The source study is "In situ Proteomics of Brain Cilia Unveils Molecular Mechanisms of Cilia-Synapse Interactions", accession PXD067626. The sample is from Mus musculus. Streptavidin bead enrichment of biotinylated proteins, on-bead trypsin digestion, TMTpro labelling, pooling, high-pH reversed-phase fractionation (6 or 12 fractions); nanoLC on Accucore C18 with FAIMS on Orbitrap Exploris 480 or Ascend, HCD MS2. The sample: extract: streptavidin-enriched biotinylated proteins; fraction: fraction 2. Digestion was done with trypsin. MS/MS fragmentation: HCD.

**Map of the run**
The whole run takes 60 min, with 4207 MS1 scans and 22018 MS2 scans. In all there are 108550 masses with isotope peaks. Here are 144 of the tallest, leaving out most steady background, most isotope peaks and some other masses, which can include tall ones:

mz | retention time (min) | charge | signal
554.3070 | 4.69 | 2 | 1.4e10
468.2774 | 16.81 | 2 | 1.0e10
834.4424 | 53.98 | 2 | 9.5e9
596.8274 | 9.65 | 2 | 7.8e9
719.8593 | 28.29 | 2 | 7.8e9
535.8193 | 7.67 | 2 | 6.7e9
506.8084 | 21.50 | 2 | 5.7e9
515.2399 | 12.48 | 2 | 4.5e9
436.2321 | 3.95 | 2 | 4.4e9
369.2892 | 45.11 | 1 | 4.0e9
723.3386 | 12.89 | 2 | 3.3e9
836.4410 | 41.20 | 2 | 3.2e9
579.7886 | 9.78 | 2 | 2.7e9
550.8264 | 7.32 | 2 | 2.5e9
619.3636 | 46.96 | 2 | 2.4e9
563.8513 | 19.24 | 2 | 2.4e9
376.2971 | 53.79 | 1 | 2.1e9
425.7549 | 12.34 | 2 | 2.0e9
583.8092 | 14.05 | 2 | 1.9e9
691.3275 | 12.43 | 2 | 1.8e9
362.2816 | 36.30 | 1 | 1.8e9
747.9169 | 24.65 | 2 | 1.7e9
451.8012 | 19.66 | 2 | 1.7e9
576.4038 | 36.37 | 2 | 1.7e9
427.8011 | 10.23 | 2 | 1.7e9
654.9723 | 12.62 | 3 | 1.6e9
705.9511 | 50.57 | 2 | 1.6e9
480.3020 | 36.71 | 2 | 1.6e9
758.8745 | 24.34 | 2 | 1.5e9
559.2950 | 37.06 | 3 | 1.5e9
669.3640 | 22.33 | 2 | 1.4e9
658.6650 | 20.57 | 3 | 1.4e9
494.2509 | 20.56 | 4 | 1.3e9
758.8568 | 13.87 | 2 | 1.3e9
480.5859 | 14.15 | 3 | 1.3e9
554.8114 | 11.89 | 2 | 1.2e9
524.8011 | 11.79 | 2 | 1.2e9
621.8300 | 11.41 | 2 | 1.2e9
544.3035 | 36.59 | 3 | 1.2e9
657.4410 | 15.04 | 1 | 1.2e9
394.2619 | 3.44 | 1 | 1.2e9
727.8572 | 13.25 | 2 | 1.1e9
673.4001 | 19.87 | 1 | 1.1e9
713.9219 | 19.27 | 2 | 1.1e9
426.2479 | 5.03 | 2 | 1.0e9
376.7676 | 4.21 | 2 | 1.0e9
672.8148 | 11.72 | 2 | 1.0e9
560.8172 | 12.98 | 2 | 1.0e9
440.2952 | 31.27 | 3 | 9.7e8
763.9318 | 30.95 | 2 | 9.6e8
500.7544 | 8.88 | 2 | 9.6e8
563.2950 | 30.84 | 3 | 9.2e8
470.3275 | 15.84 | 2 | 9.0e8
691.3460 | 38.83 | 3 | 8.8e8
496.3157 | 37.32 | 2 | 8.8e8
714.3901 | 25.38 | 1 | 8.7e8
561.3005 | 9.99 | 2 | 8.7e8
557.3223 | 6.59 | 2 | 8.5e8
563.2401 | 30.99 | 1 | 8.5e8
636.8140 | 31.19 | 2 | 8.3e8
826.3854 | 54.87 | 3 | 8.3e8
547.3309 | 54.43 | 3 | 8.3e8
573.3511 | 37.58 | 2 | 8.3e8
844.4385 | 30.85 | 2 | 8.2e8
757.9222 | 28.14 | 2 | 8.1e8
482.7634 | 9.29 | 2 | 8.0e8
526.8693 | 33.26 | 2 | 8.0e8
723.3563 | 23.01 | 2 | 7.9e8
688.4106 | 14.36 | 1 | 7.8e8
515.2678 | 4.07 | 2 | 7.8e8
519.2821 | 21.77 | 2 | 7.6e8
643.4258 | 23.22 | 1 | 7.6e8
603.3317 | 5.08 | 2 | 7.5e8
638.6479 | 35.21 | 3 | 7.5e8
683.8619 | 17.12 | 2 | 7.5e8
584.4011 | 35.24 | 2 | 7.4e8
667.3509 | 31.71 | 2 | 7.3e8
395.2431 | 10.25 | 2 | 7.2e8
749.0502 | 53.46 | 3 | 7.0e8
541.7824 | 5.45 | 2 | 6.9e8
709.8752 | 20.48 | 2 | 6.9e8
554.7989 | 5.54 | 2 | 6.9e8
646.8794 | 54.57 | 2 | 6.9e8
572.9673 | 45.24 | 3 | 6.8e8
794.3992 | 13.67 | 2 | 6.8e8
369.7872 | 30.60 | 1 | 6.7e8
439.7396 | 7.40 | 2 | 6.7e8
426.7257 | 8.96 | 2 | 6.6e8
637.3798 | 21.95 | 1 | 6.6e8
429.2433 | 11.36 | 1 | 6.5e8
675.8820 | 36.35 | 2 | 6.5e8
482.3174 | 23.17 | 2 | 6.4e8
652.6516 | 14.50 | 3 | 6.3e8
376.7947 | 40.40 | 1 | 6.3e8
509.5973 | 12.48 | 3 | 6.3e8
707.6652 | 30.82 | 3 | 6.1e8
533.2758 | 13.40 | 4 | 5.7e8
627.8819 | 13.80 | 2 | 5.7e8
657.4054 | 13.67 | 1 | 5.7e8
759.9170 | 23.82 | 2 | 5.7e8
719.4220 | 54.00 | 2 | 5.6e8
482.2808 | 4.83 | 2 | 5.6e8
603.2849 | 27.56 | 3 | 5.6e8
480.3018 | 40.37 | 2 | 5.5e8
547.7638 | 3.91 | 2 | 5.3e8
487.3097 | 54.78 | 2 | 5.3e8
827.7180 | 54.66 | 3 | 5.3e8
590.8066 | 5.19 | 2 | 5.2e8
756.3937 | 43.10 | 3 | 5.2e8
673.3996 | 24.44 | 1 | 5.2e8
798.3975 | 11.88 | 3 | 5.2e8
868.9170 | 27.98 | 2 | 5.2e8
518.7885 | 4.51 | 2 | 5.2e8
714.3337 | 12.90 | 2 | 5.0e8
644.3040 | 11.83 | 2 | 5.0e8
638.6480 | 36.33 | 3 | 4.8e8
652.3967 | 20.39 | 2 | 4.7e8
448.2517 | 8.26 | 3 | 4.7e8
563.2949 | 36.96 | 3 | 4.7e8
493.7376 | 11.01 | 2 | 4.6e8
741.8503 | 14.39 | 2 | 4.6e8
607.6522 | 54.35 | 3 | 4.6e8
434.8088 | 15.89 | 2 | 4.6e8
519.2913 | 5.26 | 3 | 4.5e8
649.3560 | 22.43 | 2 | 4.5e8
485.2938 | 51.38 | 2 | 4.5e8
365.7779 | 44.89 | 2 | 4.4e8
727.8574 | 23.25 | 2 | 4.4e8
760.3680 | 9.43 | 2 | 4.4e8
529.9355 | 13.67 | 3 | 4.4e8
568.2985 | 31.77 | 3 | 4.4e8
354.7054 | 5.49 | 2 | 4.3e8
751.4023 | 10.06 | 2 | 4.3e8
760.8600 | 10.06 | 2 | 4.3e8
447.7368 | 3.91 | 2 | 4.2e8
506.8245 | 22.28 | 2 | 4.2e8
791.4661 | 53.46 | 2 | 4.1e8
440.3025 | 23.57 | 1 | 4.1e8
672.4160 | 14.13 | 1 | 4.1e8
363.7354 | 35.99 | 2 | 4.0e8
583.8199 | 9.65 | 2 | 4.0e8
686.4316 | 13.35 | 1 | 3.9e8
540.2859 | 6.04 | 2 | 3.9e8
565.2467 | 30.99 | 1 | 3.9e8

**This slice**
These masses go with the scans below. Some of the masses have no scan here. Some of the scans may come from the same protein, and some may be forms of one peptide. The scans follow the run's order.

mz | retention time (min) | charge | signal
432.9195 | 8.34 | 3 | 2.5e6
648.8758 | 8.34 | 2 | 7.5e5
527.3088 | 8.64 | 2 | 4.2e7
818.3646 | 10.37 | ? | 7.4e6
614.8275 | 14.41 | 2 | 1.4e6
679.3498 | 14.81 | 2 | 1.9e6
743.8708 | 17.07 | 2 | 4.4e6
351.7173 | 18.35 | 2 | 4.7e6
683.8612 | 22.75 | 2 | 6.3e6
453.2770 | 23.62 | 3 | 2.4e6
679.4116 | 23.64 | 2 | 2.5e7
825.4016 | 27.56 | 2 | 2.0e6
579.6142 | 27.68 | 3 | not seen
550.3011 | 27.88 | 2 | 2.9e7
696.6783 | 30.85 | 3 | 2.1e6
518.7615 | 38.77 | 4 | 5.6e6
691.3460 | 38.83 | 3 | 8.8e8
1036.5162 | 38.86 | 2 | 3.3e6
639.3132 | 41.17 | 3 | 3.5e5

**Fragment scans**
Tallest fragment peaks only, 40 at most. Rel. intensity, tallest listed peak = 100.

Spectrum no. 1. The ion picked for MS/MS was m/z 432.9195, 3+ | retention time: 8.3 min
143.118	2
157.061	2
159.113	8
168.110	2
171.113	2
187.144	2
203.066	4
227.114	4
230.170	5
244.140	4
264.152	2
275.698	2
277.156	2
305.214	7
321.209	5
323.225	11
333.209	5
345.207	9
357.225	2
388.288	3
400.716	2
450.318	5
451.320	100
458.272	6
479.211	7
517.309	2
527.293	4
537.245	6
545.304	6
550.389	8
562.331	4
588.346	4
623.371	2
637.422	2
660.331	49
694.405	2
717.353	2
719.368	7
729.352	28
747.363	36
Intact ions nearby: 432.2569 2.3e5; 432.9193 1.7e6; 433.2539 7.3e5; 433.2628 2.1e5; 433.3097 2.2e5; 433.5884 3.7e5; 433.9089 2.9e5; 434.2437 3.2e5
Rank 1: SRLTSDSVK[+304.2071] (confidence 99%)
From: Pyruvate carboxylase, mitochondrial (Pc, Q05920)
Fragment ions: 203.066 internal SD, 227.114 b2-NH3+, 244.140 b2+, 264.152 b5-H2O++, 275.698 y2++, 305.214 intact tag, 357.225 b3+, 451.320 y1+, 458.272 b4+, 517.309 a5+, 527.293 b5-H2O+, 545.304 b5+, 550.389 y2+, 637.422 y3+, 660.331 b6+, 719.368 a7+, 729.352 b7-H2O+, 747.363 b7+

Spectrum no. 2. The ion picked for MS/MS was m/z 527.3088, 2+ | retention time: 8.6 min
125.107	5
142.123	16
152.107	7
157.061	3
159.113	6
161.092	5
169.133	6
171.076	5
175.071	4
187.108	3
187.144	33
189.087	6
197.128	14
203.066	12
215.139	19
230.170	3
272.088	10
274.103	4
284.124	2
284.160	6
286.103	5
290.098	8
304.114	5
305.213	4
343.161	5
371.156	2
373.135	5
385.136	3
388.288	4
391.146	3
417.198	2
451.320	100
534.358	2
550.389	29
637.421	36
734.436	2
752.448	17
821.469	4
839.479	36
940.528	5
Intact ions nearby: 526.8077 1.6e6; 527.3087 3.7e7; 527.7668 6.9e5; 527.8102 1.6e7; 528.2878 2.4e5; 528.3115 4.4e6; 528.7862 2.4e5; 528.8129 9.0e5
Against scan 1, this peptide measures about 243.13 Da lighter. The peaks in common include scan 1's y1+, y2+ and y3+. Shifted by that mass: scan 1's b4+ to 215.139 (b2+ here), b6+ to 417.198 (b4+ here).
Rank 1: LTSDSVK[+304.2071] (confidence 99%)
From: Pyruvate carboxylase, mitochondrial (Pc, Q05920)
Fragment ions: 159.113 internal SV-CO, 161.092 internal TS-CO, 171.076 internal TS-H2O, 175.071 internal SD-CO, 187.108 internal SV, 187.144 a2+, 189.087 internal TS, 197.128 b2-H2O+, 203.066 internal SD, 215.139 b2+, 272.088 internal SDS-H2O, 284.160 b3-H2O+, 286.103 internal TSD-H2O, 290.098 internal SDS, 304.114 internal TSD, 305.213 intact tag, 391.146 internal TSDS, 417.198 b4+, 451.320 y1+, 550.389 y2+, 637.421 y3+, 734.436 y4-H2O+, 752.448 y4+, 821.469 y5-H2O+, 839.479 y5+, 940.528 y6+

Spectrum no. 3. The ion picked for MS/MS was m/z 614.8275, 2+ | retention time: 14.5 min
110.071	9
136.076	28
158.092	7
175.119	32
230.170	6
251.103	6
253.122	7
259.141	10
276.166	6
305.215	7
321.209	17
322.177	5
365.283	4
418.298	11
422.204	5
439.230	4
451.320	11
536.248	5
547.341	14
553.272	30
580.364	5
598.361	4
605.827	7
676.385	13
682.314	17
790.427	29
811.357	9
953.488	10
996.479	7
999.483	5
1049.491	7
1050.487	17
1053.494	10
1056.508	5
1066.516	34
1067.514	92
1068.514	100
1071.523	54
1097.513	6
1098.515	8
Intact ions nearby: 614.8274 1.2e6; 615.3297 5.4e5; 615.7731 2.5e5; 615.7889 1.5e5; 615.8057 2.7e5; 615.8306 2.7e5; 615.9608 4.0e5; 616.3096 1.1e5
Rank 1: [+304.2071]-LEENYTR (confidence 99%)
From: Pyruvate carboxylase, mitochondrial (Pc, Q05920)
Fragment ions: 136.076 imm Y, 158.092 y1-NH3+, 175.119 y1+, 259.141 y2-NH3+, 276.166 y2+, 305.215 intact tag, 418.298 b1+, 422.204 y3-NH3+, 439.230 y3+, 536.248 y4-NH3+, 547.341 b2+, 553.272 y4+, 605.827 precursor-H2O++, 676.385 b3+, 682.314 y5+, 790.427 b4+, 811.357 y6+, 953.488 b5+

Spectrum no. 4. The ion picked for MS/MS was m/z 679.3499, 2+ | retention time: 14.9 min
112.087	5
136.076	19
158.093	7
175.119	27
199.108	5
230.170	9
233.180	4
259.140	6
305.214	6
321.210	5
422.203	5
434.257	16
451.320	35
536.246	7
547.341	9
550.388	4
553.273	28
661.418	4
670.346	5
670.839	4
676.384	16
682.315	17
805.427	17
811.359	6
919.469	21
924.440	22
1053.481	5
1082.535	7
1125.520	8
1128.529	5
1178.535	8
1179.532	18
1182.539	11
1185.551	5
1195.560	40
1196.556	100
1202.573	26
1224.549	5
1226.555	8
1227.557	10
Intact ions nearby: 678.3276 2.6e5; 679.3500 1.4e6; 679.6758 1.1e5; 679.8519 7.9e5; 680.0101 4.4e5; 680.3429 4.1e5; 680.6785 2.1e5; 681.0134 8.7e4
Compared with scan 3, this peptide measures about 129.04 Da heavier. The peaks in common include scan 3's y1+, y4+, y5+ and y6+. Moved by the same mass: scan 3's b1+ to 547.341 (b2+ here), b2+ to 676.384 (b3+ here), b3+ to 805.427 (b4+ here), b4+ to 919.469 (b5+ here), b5+ to 1082.535 (b6+ here).
Rank 1: [+304.2071]-ELEENYTR (confidence 99%)
From: Pyruvate carboxylase, mitochondrial (Pc, Q05920)
Fragment ions: 112.087 imm R-NH3, 136.076 imm Y, 158.093 y1-NH3+, 175.119 y1+, 259.140 y2-NH3+, 305.214 intact tag, 422.203 y3-NH3+, 434.257 b1+, 536.246 y4-NH3+, 547.341 b2+, 553.273 y4+, 670.346 precursor-H2O++, 670.839 precursor-NH3++, 676.384 b3+, 682.315 y5+, 805.427 b4+, 811.359 y6+, 919.469 b5+, 924.440 y7+, 1082.535 b6+

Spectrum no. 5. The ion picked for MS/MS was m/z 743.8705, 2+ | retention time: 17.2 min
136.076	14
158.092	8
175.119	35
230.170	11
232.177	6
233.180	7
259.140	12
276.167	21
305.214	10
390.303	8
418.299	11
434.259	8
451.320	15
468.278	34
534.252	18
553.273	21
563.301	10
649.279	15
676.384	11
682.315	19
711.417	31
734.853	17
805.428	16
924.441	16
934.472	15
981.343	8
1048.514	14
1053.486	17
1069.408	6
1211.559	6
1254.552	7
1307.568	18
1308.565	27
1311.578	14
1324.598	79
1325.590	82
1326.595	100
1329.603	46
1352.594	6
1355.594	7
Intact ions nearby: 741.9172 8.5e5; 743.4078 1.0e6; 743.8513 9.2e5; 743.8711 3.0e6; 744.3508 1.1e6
Compared with scan 4, the neutral mass is about 129.04 Da heavier. The peaks in common include that scan's b1+, y1+, y4+, y5+ and y7+. Moved by the same mass: scan 4's b2+ to 676.384 (b3+ here), b3+ to 805.428 (b4+ here), b4+ to 934.472 (b5+ here), b5+ to 1048.514 (b6+ here).
Rank 1: [+304.2071]-EELEENYTR (confidence 99%)
From: Pyruvate carboxylase, mitochondrial (Pc, Q05920)
Fragment ions: 136.076 imm Y, 158.092 y1-NH3+, 175.119 y1+, 259.140 y2-NH3+, 276.167 y2+, 305.214 intact tag, 434.259 b1+, 553.273 y4+, 563.301 b2+, 676.384 b3+, 682.315 y5+, 805.428 b4+, 924.441 y7+, 934.472 b5+, 1048.514 b6+, 1053.486 y8+

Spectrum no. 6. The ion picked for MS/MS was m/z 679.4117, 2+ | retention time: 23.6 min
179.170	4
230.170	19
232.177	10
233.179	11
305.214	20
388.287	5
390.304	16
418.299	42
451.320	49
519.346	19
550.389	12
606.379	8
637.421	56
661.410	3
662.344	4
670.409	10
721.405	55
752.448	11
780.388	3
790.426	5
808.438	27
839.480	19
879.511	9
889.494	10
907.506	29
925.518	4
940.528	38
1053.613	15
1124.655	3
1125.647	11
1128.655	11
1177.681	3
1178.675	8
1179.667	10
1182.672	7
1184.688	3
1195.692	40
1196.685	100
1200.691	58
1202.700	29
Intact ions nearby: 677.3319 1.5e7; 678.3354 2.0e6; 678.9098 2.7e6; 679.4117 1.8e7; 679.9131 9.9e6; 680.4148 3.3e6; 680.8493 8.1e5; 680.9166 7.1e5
Against scan 2, the neutral mass is about 304.21 Da heavier. The peaks in common include that scan's y1+, y2+, y3+, y4+, y5+ and y6+. Moved by the same mass: that scan's b2+ to 519.346, b4+ to 721.405.
Rank 1: [+304.2071]-LTSDSVK[+304.2071] (confidence 99%)
From: Pyruvate carboxylase, mitochondrial (Pc, Q05920)
Fragment ions: 305.214 intact tag, 390.304 a1+, 418.299 b1+, 451.320 y1+, 519.346 b2+, 550.389 y2+, 606.379 b3+, 637.421 y3+, 670.409 precursor-H2O++, 721.405 b4+, 752.448 y4+, 790.426 b5-H2O+, 808.438 b5+, 839.480 y5+, 879.511 a6+, 889.494 b6-H2O+, 907.506 b6+, 940.528 y6+

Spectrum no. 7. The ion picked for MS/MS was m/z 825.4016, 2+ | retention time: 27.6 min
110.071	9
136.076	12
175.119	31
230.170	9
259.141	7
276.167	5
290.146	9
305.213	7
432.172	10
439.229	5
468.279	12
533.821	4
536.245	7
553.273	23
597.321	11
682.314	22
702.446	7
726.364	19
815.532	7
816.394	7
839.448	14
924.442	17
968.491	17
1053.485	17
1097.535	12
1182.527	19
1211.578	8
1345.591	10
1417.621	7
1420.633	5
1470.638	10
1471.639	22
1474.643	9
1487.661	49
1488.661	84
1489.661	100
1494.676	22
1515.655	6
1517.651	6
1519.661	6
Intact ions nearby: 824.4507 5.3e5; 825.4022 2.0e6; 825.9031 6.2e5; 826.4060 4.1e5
Compared with scan 5, this peptide measures about 163.06 Da heavier. Shared peaks include scan 5's y1+, y2+, y4+, y5+, y7+ and y8+. Shifted by that mass: that scan's b1+ to 597.321 (b2+ here), b2+ to 726.364 (b3+ here), b3+ to 839.448 (b4+ here), b4+ to 968.491 (b5+ here), b5+ to 1097.535 (b6+ here).
Rank 1: [+304.2071]-YEELEENYTR (confidence 99%)
From: Pyruvate carboxylase, mitochondrial (Pc, Q05920)
Fragment ions: 136.076 imm Y, 175.119 y1+, 259.141 y2-NH3+, 276.167 y2+, 305.213 intact tag, 439.229 y3+, 468.279 b1+, 536.245 y4-NH3+, 553.273 y4+, 597.321 b2+, 682.314 y5+, 726.364 b3+, 816.394 precursor-H2O++, 839.448 b4+, 924.442 y7+, 968.491 b5+, 1053.485 y8+, 1097.535 b6+, 1182.527 y9+, 1211.578 b7+

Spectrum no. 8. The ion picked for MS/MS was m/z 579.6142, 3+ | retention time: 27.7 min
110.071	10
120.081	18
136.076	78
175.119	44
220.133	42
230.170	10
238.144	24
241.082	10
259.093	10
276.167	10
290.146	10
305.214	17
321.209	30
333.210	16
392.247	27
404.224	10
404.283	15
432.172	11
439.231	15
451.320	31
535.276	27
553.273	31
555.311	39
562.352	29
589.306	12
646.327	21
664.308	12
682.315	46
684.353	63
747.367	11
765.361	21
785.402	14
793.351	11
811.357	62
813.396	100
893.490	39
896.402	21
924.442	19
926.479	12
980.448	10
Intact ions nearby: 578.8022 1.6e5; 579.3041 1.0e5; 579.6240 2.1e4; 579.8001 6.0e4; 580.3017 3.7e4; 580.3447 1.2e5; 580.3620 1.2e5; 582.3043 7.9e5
Relative to scan 7, the neutral mass is about 87.03 Da heavier. Recurring here: scan 7's y1+, y2+, y3+, y4+, y5+ and y7+. Shifted by that mass: that scan's b1+ to 555.311 (b2+ here), b2+ to 684.353 (b3+ here), b3+ to 813.396 (b4+ here), b4+ to 926.479 (b5+ here).
Rank 1: [+304.2071]-SYEELEENYTR (confidence 99%)
From: Pyruvate carboxylase, mitochondrial (Pc, Q05920)
Fragment ions: 136.076 imm Y, 175.119 y1+, 241.082 internal EE-H2O, 259.093 internal EE, 276.167 y2+, 305.214 intact tag, 392.247 b1+, 439.231 y3+, 553.273 y4+, 555.311 b2+, 664.308 y5-H2O+, 682.315 y5+, 684.353 b3+, 785.402 a4+, 793.351 y6-H2O+, 811.357 y6+, 813.396 b4+, 924.442 y7+, 926.479 b5+

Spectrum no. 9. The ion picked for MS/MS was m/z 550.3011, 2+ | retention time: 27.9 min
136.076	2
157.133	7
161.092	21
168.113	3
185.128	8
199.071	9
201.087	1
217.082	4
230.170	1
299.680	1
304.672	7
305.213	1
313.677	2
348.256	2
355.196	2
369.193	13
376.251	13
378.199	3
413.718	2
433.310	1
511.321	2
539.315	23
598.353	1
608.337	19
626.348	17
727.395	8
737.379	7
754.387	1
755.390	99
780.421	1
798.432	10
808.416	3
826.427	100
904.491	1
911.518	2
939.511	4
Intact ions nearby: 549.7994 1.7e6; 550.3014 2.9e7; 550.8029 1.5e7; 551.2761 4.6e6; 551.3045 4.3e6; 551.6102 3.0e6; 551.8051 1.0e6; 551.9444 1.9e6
Rank 1: [+304.2071]-AYSEALAA (confidence 99%)
From: Pyruvate carboxylase, mitochondrial (Pc, Q05920)
Fragment ions: 136.076 imm Y, 157.133 internal AL-CO, 161.092 y2+, 185.128 internal AL, 199.071 internal SE-H2O, 201.087 internal EA, 217.082 internal SE, 305.213 intact tag, 348.256 a1+, 376.251 b1+, 511.321 a2+, 539.315 b2+, 598.353 a3+, 608.337 b3-H2O+, 626.348 b3+, 727.395 a4+, 737.379 b4-H2O+, 755.390 b4+, 798.432 a5+, 808.416 b5-H2O+, 826.427 b5+, 911.518 a6+, 939.511 b6+

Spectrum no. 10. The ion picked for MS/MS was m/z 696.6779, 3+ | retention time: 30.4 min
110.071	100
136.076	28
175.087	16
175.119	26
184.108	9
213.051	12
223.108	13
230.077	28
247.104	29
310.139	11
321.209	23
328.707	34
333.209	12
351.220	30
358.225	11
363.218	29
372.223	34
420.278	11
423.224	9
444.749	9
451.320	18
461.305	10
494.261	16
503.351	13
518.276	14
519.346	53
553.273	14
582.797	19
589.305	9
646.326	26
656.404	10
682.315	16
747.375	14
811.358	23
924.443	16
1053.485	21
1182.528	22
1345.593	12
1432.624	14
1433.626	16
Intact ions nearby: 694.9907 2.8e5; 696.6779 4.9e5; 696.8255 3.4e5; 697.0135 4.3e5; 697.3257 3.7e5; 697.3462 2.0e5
Rank 1: unknown

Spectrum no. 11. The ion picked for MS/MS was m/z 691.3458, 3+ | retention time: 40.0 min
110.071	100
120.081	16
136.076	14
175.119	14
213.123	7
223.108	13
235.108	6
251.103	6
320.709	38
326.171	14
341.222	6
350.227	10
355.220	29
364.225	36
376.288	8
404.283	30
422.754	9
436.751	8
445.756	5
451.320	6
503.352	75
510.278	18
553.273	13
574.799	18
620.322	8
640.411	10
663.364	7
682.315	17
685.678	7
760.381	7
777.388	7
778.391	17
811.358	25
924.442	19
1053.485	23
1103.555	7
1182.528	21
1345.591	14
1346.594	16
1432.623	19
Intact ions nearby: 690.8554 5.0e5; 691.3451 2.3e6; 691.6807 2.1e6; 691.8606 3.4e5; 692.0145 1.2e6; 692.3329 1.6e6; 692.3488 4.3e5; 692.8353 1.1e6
Against scan 8, this peptide measures about 335.19 Da heavier. The peaks in common include that scan's y1+, y4+, y5+, y6+ and y7+.
Rank 1: [+304.2071]-VVHSYEELEENYTR (confidence 99%)
From: Pyruvate carboxylase, mitochondrial (Pc, Q05920)
Fragment ions: 110.071 imm H, 136.076 imm Y, 175.119 y1+, 223.108 internal SY-CO, 251.103 internal SY, 320.709 b3++, 355.220 b4-H2O++, 364.225 b4++, 376.288 a1+, 404.283 b1+, 436.751 b5-H2O++, 445.756 b5++, 503.352 b2+, 510.278 b6++, 553.273 y4+, 574.799 b7++, 640.411 b3+, 682.315 y5+, 685.678 precursor-NH3+++, 760.381 b10++, 811.358 y6+, 924.442 y7+, 1053.485 y8+, 1182.528 y9+, 1345.591 y10+, 1346.594 y10+ iso1, 1432.623 y11+

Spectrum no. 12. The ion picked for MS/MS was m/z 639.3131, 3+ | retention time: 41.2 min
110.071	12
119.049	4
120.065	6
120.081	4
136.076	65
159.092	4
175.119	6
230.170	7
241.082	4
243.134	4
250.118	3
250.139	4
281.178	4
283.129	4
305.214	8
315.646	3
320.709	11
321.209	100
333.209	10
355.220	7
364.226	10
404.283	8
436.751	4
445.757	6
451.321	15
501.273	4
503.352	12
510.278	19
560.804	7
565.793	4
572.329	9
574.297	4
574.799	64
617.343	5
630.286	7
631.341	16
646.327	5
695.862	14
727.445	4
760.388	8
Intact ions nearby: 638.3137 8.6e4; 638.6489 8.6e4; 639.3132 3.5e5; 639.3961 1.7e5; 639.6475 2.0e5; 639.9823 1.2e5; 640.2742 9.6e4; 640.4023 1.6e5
Against scan 11, this peptide measures about 156.10 Da lighter. Recurring here: that scan's b1+, b2+, b3++, b4++, b5++, b6++, b7++ and b10++.
Rank 1: [+304.2071]-VVHSYEELEENYT (confidence 99%)
From: Pyruvate carboxylase, mitochondrial (Pc, Q05920)
Fragment ions: 110.071 imm H, 120.065 y1+, 136.076 imm Y, 243.134 internal EL, 283.129 y2+, 305.214 intact tag, 320.709 b3++, 355.220 b4-H2O++, 364.226 b4++, 404.283 b1+, 436.751 b5-H2O++, 445.757 b5++, 501.273 b6-H2O++, 503.352 b2+, 510.278 b6++, 565.793 b7-H2O++, 574.799 b7++, 631.341 b8++, 695.862 b9++, 727.445 b4+, 760.388 b10++

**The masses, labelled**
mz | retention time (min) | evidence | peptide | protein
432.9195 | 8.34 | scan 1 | SRLTSDSVK[+304.2071] | Pc
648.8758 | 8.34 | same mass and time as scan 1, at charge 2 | SRLTSDSVK[+304.2071] | Pc
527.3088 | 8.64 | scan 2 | LTSDSVK[+304.2071] | Pc
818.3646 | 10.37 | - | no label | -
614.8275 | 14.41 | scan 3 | [+304.2071]-LEENYTR | Pc
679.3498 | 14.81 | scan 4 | [+304.2071]-ELEENYTR | Pc
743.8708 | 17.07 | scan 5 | [+304.2071]-EELEENYTR | Pc
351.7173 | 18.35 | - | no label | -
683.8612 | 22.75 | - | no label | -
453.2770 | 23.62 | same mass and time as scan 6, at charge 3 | [+304.2071]-LTSDSVK[+304.2071] | Pc
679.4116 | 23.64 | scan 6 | [+304.2071]-LTSDSVK[+304.2071] | Pc
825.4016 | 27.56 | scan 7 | [+304.2071]-YEELEENYTR | Pc
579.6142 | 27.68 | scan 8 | [+304.2071]-SYEELEENYTR | Pc
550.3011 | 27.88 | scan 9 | [+304.2071]-AYSEALAA | Pc
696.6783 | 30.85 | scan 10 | no label | -
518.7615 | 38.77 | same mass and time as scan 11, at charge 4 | [+304.2071]-VVHSYEELEENYTR | Pc
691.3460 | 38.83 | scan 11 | [+304.2071]-VVHSYEELEENYTR | Pc
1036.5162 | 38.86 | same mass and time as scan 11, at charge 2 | [+304.2071]-VVHSYEELEENYTR | Pc
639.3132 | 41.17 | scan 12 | [+304.2071]-VVHSYEELEENYT | Pc

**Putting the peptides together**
- Scans 1, 2, 3, 4, 5, 6, 7, 8, 9, 11 and 12: 10 peptides of Pyruvate carboxylase, mitochondrial (Pc, Q05920). These scans cover residues 206-227 and 289-297 of its 1178 residues.